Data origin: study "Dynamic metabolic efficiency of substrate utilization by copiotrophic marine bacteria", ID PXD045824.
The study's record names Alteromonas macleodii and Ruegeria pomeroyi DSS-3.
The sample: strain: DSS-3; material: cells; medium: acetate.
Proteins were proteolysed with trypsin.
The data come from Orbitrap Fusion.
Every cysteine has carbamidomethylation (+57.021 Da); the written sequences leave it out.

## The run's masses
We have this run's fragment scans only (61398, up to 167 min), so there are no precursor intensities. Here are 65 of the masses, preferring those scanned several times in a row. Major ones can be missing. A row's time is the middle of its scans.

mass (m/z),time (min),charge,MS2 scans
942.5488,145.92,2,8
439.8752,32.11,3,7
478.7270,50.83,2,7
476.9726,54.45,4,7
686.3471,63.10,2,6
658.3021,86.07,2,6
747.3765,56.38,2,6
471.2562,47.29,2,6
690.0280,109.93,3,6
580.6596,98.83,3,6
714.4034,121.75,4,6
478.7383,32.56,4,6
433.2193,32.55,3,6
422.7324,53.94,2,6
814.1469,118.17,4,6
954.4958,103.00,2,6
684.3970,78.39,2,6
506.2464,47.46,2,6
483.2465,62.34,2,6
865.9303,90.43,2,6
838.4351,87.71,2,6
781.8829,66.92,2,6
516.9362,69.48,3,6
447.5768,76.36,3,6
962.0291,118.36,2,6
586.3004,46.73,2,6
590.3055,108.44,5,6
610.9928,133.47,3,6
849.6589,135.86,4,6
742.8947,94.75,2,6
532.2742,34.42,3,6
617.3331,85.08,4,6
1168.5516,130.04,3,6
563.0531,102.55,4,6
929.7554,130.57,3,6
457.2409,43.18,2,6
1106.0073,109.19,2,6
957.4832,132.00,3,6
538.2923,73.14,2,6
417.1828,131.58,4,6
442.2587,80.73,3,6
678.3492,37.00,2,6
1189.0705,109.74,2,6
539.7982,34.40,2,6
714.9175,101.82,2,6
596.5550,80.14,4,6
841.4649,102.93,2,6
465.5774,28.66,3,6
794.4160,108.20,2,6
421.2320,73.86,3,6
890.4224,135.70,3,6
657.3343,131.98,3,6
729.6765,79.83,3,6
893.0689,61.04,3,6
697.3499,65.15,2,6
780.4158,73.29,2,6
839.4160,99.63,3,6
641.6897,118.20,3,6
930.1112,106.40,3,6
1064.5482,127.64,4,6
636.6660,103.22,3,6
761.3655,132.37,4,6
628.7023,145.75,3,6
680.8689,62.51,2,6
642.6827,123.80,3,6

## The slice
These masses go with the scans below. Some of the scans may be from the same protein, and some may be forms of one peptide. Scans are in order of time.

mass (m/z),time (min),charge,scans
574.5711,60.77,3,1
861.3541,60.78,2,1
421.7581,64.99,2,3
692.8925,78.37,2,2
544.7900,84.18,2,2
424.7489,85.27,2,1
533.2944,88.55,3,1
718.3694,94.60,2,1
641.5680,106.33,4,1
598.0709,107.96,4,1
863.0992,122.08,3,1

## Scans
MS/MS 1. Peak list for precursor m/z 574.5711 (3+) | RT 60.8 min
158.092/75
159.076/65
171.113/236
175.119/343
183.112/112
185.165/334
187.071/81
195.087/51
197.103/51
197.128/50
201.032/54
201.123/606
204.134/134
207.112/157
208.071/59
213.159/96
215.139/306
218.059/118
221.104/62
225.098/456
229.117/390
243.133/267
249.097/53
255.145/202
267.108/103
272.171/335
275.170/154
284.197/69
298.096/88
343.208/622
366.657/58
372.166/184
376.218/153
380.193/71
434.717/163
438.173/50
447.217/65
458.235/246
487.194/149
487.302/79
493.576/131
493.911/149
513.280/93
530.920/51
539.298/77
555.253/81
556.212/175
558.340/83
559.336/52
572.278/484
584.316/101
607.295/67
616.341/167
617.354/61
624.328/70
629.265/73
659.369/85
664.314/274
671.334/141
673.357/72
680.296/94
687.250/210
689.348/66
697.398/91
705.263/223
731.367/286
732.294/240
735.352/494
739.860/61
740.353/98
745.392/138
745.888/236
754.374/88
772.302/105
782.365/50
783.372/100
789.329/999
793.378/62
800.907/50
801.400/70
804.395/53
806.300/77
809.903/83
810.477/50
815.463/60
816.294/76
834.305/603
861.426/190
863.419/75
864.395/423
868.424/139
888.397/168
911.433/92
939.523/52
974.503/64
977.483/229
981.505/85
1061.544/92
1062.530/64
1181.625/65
Fragment ions: 158.092 y1-NH3+, 175.119 y1+, 197.103 a2+, 225.098 b2+, 255.145 y2-NH3+, 272.171 y2+, 343.208 y3+, 366.657 y6++, 372.166 b3+, 458.235 y4+, 487.194 b4+, 555.253 y5-NH3+, 556.212 b5-H2O+, 572.278 y5+, 687.250 b6-H2O+, 705.263 b6+, 772.302 y7-NH3+, 789.329 y7+, 816.294 b7-H2O+, 834.305 b7+, 888.397 y8+
Peptide: SHFDSMEVGCNDAPR, 99%
Likely co-fragmented peptide: VELENGHEIIAHTAGK, charge 3, m/z 573.30; its peaks: 204.134 y2+, 229.117 b2+, 275.170 y3+, 376.218 y4+, 513.280 y5+, 584.316 y6+, 697.398 y7+, 810.477 y8+, 939.523 y9+

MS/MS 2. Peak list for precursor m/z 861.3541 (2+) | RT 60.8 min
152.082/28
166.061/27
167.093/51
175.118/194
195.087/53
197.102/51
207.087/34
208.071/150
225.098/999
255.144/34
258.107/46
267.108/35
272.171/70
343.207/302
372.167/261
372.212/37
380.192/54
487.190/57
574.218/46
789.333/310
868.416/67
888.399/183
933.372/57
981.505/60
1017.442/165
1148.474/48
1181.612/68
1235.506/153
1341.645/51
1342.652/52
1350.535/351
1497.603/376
The same neutral mass as scan 1, at another charge and at about the same time. The peaks in common include scan 1's b2+, b3+, b4+, y1+, y2+, y3+, y7+ and y8+.
Fragment ions: 175.118 y1+, 197.102 a2+, 207.087 b2-H2O+, 225.098 b2+, 255.144 y2-NH3+, 272.171 y2+, 343.207 y3+, 372.167 b3+, 487.190 b4+, 574.218 b5+, 789.333 y7+, 888.399 y8+, 933.372 b8+, 1017.442 y9+, 1148.474 y10+, 1235.506 y11+, 1350.535 y12+, 1497.603 y13+
Peptide: SHFDSMEVGCNDAPR, 99%

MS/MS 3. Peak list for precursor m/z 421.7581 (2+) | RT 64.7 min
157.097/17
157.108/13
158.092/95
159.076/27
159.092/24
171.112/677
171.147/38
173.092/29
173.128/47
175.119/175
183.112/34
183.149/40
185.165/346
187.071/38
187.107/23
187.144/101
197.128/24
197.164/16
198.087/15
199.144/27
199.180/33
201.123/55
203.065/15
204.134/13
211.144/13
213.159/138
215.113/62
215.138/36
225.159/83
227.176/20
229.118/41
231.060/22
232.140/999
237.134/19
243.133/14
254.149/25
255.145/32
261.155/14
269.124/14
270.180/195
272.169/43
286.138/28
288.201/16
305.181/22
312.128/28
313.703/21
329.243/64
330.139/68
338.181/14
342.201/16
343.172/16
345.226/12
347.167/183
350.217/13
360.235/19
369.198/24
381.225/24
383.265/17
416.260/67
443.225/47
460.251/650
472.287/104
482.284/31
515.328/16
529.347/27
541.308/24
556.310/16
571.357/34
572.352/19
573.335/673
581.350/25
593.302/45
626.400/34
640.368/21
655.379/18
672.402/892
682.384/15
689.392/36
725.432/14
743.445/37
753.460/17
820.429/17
Fragment ions: 157.108 y1-H2O+, 158.092 y1-NH3+, 171.112 b2+, 175.119 y1+, 185.165 internal-VI-CO, 199.144 internal-VV, 199.180 internal-IL-CO, 201.123 internal-LD-CO, 213.159 internal-VI, 215.113 y2-NH3+, 227.176 internal-IL, 229.118 internal-LD, 232.140 y2+, 270.180 b3+, 286.138 internal-LDG, 330.139 y3-NH3+, 342.201 internal-ILD, 347.167 y3+, 383.265 b4+, 443.225 y4-NH3+, 460.251 y4+, 556.310 y5-NH3+, 573.335 y5+, 655.379 y6-NH3+, 672.402 y6+, 753.460 y7-H2O+
Peptide: AVVILDGR, 85%

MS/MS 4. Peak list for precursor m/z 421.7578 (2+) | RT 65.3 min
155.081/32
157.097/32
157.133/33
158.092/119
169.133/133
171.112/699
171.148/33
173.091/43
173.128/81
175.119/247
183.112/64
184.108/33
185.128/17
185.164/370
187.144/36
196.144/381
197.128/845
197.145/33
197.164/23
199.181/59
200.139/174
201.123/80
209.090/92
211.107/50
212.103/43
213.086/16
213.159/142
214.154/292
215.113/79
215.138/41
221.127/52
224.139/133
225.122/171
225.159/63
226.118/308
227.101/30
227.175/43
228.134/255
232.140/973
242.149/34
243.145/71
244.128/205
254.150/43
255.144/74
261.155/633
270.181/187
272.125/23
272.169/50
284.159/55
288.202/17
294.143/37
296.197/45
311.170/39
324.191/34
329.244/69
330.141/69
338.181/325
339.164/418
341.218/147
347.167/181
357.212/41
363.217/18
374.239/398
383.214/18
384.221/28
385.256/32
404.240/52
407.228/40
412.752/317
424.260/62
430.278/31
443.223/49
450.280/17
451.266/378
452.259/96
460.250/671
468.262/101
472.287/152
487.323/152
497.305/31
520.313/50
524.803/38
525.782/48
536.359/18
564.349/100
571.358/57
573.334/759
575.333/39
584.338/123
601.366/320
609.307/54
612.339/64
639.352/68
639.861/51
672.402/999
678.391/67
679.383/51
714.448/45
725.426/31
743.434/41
The same precursor as scan 3. Shared peaks include that scan's b2+, b3+, y1+, y2+, y3+, y4+, y5+ and y6+.
Fragment ions: 158.092 y1-NH3+, 171.112 b2+, 175.119 y1+, 215.113 y2-NH3+, 232.140 y2+, 270.181 b3+, 330.141 y3-NH3+, 347.167 y3+, 412.752 prec-H2O++, 443.223 y4-NH3+, 460.250 y4+, 573.334 y5+, 672.402 y6+
Peptide: AVVILDGR, 85% / VAVIIDGR, 5%
The evidence is split between these peptides.

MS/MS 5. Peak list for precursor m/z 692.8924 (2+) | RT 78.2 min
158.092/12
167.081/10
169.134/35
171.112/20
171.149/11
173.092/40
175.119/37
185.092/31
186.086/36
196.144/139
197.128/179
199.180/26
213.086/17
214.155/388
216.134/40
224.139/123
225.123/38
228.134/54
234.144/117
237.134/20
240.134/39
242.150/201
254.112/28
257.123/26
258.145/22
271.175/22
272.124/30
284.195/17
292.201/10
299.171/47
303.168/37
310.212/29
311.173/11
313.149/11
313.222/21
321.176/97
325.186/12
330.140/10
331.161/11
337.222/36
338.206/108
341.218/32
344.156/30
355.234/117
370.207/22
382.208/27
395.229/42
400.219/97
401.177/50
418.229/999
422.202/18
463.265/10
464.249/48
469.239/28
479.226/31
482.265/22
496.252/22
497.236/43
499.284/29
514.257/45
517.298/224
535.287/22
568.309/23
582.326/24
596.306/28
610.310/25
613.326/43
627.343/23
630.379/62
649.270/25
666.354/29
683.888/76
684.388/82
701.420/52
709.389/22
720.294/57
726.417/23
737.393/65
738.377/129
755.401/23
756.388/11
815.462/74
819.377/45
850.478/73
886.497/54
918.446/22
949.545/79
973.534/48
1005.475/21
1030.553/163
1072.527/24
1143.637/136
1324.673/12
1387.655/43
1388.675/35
Fragment ions: 158.092 internal-AN-CO, 167.081 internal-PS-H2O, 169.134 internal-VP-CO, 171.112 internal-LG, 185.092 internal-PS, 186.086 internal-AN, 197.128 internal-VP, 214.155 a2+, 216.134 y2-H2O+, 224.139 b2-H2O+, 225.123 b2-NH3+, 234.144 y2+, 240.134 internal-LGS-H2O, 242.150 b2+, 254.112 internal-PSS-H2O, 257.123 internal-ANA, 258.145 internal-LGS, 272.124 internal-PSS, 284.195 internal-LLG, 299.171 internal-NAI, 303.168 y3-H2O+, 310.212 internal-IVP, 321.176 y3+, 330.140 internal-GSAN, 337.222 b3-H2O+, 338.206 b3-NH3+, 344.156 internal-SANA, 355.234 b3+, 370.207 internal-ANAI, 395.229 b4-NH3+, 400.219 y4-H2O+, 418.229 y4+, 482.265 b5-NH3+, 499.284 b5+, 517.298 y5+, 630.379 y6+, 666.354 b7-H2O+, 683.888 prec-H2O++, 684.388 prec-H2O++ M+1, 701.420 y7+, 737.393 b8-H2O+, 738.377 b8-NH3+, 755.401 b8+, 815.462 y8+, 850.478 b9-H2O+, 886.497 y9+, 949.545 b10-H2O+, 973.534 y10+, 1030.553 y11+, 1143.637 y12+
Peptide: QLLGSANAIVPSSK, 99%

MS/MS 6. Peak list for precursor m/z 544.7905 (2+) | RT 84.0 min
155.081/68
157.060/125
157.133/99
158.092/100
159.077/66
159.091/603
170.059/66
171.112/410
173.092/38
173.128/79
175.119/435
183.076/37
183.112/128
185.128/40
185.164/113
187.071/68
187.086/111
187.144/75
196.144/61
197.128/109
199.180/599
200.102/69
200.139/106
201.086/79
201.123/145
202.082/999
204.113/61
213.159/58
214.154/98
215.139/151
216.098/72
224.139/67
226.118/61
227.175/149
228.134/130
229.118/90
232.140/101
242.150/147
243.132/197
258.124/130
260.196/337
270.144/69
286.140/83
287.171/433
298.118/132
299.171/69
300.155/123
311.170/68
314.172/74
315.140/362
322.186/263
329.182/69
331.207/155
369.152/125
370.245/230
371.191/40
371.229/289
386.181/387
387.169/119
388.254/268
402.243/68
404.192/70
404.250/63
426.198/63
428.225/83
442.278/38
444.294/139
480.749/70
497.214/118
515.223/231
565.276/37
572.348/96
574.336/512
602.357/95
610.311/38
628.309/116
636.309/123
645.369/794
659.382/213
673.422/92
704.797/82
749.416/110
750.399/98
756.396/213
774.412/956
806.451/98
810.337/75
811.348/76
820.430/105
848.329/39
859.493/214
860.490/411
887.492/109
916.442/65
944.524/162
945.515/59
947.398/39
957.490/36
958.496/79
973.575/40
Fragment ions: 159.091 W immonium, 202.082 b3+, 228.134 internal-GGL, 260.196 y2+, 300.155 internal-GLE, 314.172 internal-LEA, 370.245 y3-H2O+, 371.191 internal-GLEA, 371.229 y3-NH3+, 386.181 internal-AWQ, 388.254 y3+, 426.198 b5-H2O+, 428.225 internal-WQI, 515.223 internal-EAWQ, 574.336 y4+, 645.369 y5+, 756.396 y6-H2O+, 774.412 y6+, 887.492 y7+, 944.524 y8+
Peptide: SGGLEAWQIK, 99%

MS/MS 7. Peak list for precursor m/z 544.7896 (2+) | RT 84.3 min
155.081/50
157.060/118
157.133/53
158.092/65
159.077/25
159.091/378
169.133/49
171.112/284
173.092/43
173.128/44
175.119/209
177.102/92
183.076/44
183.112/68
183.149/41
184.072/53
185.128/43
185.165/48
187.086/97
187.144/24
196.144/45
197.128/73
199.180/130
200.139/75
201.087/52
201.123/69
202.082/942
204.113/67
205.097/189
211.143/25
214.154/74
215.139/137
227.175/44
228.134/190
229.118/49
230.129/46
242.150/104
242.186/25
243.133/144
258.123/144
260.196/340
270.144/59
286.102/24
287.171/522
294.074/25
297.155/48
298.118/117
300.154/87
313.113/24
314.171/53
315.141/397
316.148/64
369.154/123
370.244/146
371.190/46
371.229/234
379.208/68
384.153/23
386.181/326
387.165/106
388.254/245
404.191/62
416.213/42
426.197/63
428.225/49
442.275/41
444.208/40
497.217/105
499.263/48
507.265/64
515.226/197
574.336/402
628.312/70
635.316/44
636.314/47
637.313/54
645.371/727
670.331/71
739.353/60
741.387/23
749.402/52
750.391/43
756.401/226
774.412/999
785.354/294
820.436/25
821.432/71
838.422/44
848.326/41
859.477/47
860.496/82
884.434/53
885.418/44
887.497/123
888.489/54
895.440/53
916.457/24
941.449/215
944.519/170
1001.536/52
The same precursor as scan 6 and at about the same time. Shared peaks include that scan's b3+, y2+, y3+, y4+, y5+, y6+, y7+ and y8+.
Fragment ions: 159.091 W immonium, 171.112 internal-GL, 173.092 internal-EA-CO, 183.076 internal-EA-H2O, 184.072 b3-H2O+, 201.087 internal-EA, 202.082 b3+, 214.154 internal-QI-CO, 215.139 internal-LE-CO, 228.134 internal-GGL, 230.129 internal-AW-CO, 242.150 internal-QI, 242.186 y2-H2O+, 243.133 internal-LE, 258.123 internal-AW, 260.196 y2+, 297.155 b4-H2O+, 300.154 internal-GLE, 314.171 internal-LEA, 369.154 internal-EAW-H2O, 370.244 y3-H2O+, 371.190 internal-GLEA, 371.229 y3-NH3+, 386.181 internal-AWQ, 387.165 internal-EAW, 388.254 y3+, 416.213 a5+, 426.197 b5-H2O+, 428.225 internal-WQI, 444.208 b5+, 499.263 internal-AWQI, 515.226 internal-EAWQ, 574.336 y4+, 645.371 y5+, 756.401 y6-H2O+, 774.412 y6+, 887.497 y7+, 944.519 y8+, 1001.536 y9+
Peptide: SGGLEAWQIK, 99%

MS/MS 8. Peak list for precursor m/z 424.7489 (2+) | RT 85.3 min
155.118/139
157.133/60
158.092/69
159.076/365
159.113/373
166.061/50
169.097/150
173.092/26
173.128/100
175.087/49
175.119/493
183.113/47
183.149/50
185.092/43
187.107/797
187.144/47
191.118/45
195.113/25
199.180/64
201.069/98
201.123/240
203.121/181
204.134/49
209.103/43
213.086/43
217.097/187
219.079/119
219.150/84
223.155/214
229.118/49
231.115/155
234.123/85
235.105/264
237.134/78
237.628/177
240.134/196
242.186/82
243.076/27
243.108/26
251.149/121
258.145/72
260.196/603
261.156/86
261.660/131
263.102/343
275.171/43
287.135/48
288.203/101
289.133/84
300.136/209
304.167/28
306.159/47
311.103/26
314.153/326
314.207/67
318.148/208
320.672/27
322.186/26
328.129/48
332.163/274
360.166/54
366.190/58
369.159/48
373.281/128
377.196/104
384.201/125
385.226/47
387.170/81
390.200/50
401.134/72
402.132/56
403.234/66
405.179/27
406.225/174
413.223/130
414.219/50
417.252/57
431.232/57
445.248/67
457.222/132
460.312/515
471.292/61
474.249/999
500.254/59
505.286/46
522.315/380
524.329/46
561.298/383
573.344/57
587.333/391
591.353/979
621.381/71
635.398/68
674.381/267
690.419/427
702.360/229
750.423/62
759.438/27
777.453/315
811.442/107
Fragment ions: 159.076 b2+, 240.134 b3-H2O+, 242.186 y2-H2O+, 258.145 b3+, 260.196 y2+, 300.136 internal-SVM-H2O, 314.153 internal-MSI-H2O, 314.207 internal-SIL, 318.148 internal-SVM, 332.163 internal-MSI, 373.281 y3+, 405.179 internal-SVMS, 431.232 internal-VMSI, 445.248 internal-MSIL, 460.312 y4+, 573.344 y5-H2O+, 591.353 y5+, 690.419 y6+, 759.438 y7-H2O+, 777.453 y7+
Peptide: ASVMSILK, 99%
Likely co-fragmented peptide: FDLPAMR, charge 2, m/z 425.22; its peaks: 175.119 y1+, 263.102 b2+, 306.159 y2+, 377.196 y3+, 474.249 y4+, 587.333 y5+, 702.360 y6+

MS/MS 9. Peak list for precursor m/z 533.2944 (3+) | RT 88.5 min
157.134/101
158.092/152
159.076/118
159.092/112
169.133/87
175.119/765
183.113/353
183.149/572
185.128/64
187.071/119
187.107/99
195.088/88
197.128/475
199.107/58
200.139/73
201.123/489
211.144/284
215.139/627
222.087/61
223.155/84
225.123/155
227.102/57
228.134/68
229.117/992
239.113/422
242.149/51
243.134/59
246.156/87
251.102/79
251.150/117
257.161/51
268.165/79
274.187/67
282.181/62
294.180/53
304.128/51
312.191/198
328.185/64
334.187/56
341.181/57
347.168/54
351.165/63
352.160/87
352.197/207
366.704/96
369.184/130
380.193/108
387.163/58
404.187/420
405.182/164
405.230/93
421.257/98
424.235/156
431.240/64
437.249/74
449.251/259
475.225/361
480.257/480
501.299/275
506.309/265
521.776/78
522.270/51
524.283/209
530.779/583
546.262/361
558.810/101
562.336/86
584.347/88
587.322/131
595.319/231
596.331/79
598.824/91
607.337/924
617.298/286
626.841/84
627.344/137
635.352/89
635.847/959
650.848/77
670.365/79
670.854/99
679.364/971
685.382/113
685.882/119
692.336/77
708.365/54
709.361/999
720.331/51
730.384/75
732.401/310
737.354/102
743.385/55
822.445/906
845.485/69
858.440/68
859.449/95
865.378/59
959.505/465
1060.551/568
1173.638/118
Fragment ions: 158.092 y1-NH3+, 159.076 internal-AS, 169.133 internal-VP-CO, 175.119 y1+, 183.149 internal-PI-CO, 197.128 internal-VP, 200.139 internal-IN-CO, 201.123 a2+, 211.144 internal-PI, 215.139 internal-IT, 223.155 internal-HI-CO, 228.134 internal-IN, 229.117 b2+, 239.113 internal-TH, 251.102 internal-SY, 251.150 internal-HI, 257.161 y2-NH3+, 274.187 y2+, 294.180 internal-PIT-H2O, 312.191 internal-PIT, 328.185 b3+, 334.187 internal-ITH-H2O, 352.197 internal-ITH, 424.235 y11+++, 437.249 y3+, 449.251 internal-PITH, 480.257 y8++, 521.776 y9-H2O++, 522.270 y9-NH3++, 524.283 y4+, 530.779 y9++, 562.336 internal-PITHI, 587.322 y10++, 595.319 y5+, 626.841 y11-H2O++, 635.847 y11++, 685.382 y12++, 685.882 y12++ M+1, 692.336 y6-NH3+, 709.361 y6+, 822.445 y7+, 959.505 y8+, 1060.551 y9+, 1173.638 y10+
Peptide: LDVPITHINASYVR, 99%
Likely co-fragmented peptide: ADYSAEVGALAAAGGDR, charge 3, m/z 531.92; its peaks: 187.071 b2+, 347.168 y3+, 404.187 y4+, 475.225 y5+, 546.262 y6+, 617.298 y7+, 730.384 y8+, 858.440 y10+

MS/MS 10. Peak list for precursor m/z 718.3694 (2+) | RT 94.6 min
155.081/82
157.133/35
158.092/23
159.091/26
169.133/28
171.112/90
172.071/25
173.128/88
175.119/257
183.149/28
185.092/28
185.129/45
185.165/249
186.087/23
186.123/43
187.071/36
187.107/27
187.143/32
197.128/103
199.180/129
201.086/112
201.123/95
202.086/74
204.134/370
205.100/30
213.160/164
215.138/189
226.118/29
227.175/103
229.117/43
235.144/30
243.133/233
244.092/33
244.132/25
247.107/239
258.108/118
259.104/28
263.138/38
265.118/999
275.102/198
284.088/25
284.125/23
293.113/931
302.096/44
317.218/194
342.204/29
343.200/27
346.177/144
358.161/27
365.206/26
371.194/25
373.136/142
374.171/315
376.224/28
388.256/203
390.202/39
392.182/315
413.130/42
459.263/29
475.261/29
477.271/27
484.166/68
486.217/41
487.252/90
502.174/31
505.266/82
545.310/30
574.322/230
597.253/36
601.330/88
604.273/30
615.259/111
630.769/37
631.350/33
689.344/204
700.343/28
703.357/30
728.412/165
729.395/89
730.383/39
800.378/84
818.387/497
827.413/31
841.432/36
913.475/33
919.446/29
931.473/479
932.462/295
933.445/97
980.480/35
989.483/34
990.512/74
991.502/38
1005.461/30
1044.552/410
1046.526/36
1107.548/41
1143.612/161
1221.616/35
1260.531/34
Fragment ions: 157.133 internal-AI-CO, 171.112 internal-IG, 185.129 internal-AI, 185.165 internal-VL-CO, 186.123 y2-H2O+, 187.071 internal-GE, 187.107 y2-NH3+, 199.180 internal-LL-CO, 201.086 internal-EA, 204.134 y2+, 213.160 internal-VL, 215.138 internal-LE-CO, 227.175 internal-LL, 235.144 internal-YV-CO, 243.133 internal-LE, 258.108 internal-GEA, 263.138 internal-YV, 265.118 a2+, 275.102 b2-H2O+, 284.088 internal-EDG-H2O, 293.113 b2+, 302.096 internal-EDG, 317.218 y3+, 358.161 internal-LED, 371.194 internal-GEAI, 373.136 internal-DGEA, 374.171 b3-H2O+, 376.224 internal-YVL, 388.256 y4+, 392.182 b3+, 477.271 a4+, 487.252 b4-H2O+, 505.266 b4+, 574.322 y6+, 689.344 y7+, 800.378 y8-H2O+, 818.387 y8+, 919.446 b8+, 931.473 y9+, 1044.552 y10+, 1143.612 y11+
Peptide: EYVLLEDGEAIGK, 99%

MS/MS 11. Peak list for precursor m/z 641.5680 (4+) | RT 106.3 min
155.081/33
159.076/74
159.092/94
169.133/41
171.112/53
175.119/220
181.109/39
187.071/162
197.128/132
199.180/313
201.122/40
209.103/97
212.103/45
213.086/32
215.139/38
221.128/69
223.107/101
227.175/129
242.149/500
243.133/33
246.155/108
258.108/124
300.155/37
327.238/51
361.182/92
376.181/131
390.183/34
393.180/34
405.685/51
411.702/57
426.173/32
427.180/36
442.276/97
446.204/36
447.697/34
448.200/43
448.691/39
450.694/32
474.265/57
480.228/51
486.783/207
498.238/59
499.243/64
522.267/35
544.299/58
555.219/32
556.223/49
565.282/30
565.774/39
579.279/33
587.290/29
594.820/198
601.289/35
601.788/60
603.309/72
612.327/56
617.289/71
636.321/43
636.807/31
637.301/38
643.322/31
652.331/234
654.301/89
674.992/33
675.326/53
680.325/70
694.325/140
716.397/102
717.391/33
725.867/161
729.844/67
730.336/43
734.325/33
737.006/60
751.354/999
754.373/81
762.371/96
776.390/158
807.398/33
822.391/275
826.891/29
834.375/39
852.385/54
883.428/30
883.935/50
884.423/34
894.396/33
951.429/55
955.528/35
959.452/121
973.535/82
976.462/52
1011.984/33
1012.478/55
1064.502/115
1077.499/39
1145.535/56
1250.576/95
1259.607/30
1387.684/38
Fragment ions: 159.092 W immonium, 175.119 y1+, 212.103 internal-PGG, 242.149 b3+, 258.108 internal-GEA, 300.155 internal-IGE, 376.181 y7++, 411.702 y8++, 446.204 internal-PGGYA, 480.228 y9++, 612.327 b7+, 654.301 y6+, 674.992 y19+++, 675.326 y19+++ M+1, 734.325 y7-NH3+, 737.006 y21+++, 751.354 y7+, 762.371 y14++, 822.391 y8+, 826.891 y15++, 883.428 y16++, 883.935 y16++ M+1, 959.452 y9+, 976.462 y18++, 1011.984 y19++, 1012.478 y19++ M+1, 1145.535 y10+
Peptide: GALIGEAGELEHGALWHAPGGYAMR, 99%
Likely co-fragmented peptide: AHEALGGDTVGSLLELDAR, charge 3, m/z 642.00; its peaks: 209.103 b2+, 246.155 y2+, 361.182 y3+, 474.265 y4+, 522.267 b5+, 603.309 y5+, 716.397 y6+, 852.385 b9+, 973.535 y9+

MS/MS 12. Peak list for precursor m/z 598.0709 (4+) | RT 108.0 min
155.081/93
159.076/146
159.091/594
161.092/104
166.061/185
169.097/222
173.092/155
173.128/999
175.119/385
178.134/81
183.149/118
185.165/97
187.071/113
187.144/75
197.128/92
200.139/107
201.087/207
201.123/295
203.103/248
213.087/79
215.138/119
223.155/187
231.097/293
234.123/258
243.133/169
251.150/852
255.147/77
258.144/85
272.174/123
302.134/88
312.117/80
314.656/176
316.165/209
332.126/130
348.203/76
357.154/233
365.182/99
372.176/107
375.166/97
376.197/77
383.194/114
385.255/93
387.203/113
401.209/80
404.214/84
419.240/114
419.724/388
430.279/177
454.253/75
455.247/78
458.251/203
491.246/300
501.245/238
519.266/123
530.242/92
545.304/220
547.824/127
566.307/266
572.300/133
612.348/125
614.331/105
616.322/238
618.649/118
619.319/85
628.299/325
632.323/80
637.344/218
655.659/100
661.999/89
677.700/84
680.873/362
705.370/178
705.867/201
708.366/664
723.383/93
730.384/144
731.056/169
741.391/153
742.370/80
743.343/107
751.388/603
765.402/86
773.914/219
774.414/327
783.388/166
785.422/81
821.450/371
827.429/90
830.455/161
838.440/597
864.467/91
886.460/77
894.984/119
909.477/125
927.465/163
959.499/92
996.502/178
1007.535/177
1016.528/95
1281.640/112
Fragment ions: 159.091 W immonium, 173.128 a2+, 175.119 y1+, 201.123 b2+, 258.144 internal-VSA, 372.176 internal-LEE, 454.253 y13+++, 547.824 y11++, 612.348 y12++, 677.700 y18+++, 680.873 y13++, 730.384 y20+++, 765.402 y14-NH3++, 773.914 y14++, 774.414 y14++ M+1, 821.450 y15-H2O++, 830.455 y15++, 886.460 y16-NH3++, 894.984 y16++, 959.499 y17++, 1007.535 y18-NH3++
Peptide: TVSALEEIWHEGGPVAATPLRR, 90%
Likely co-fragmented peptide: TSWLYDLAAR, charge 2, m/z 598.31; its peaks: 375.166 b3+, 430.279 y4+, 545.304 y5+, 708.366 y6+

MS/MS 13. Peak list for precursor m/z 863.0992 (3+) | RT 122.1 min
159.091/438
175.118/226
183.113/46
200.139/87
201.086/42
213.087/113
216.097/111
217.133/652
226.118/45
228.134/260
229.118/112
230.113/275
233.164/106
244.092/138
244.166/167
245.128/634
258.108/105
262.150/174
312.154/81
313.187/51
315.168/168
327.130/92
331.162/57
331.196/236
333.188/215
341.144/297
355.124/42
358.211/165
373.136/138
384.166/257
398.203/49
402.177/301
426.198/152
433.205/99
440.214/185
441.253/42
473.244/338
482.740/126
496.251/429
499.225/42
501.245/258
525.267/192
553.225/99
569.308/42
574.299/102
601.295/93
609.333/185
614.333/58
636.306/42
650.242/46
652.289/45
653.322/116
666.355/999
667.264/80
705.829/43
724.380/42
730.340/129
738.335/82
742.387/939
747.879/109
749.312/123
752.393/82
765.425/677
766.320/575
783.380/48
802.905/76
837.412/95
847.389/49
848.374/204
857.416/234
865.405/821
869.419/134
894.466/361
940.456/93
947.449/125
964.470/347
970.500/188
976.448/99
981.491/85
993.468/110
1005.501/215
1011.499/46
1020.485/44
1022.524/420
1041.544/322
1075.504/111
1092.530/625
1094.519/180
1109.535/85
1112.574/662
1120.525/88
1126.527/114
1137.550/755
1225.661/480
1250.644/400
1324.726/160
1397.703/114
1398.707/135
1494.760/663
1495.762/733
Fragment ions: none
Peptide: not identified
Some peaks fit a peptide that may have been co-isolated: VPDQPDNVVQPFIDQEVGLYASR, charge 3, m/z 862.77; its peaks: 175.118 y1+, 262.150 y2+, 312.154 b3+, 333.188 y3+, 440.214 b4+, 496.251 y4+, 609.333 y5+, 652.289 b6+, 666.355 y6+, 765.425 y7+, 865.405 b8+, 894.466 y8+, 964.470 b9+, 1022.524 y9+, 1092.530 b10+, 1137.550 y10+, 1250.644 y11+, 1397.703 y12+, 1494.760 y13+

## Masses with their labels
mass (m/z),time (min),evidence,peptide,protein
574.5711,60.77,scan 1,SHFDSMEVGCNDAPR,Amino acid synthesis family protein (Q5LV75)
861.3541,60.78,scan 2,SHFDSMEVGCNDAPR,Amino acid synthesis family protein (Q5LV75)
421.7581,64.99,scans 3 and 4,AVVILDGR,argB
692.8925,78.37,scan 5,QLLGSANAIVPSSK,Amino acid synthesis family protein (Q5LV75)
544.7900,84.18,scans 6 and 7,SGGLEAWQIK,Amino acid synthesis family protein (Q5LV75)
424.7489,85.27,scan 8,ASVMSILK,Amino acid synthesis family protein (Q5LV75)
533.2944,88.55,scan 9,LDVPITHINASYVR,Amino acid synthesis family protein (Q5LV75)
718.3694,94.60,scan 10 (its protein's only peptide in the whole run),EYVLLEDGEAIGK,"Acetyltransferase, GNAT family (Q5LSU0) (rests on one peptide)"
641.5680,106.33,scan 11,GALIGEAGELEHGALWHAPGGYAMR,Amino acid synthesis family protein (Q5LV75)
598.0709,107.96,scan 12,TVSALEEIWHEGGPVAATPLRR,Amino acid synthesis family protein (Q5LV75)
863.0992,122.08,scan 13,unknown,-

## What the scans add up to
- Scans 1, 2, 5, 6, 7, 8, 9, 11 and 12: 7 peptides of Amino acid synthesis family protein (SPO0827, Q5LV75). These scans cover residues 11-40, 85-123, 132-160 and 180-189 of its 195 residues.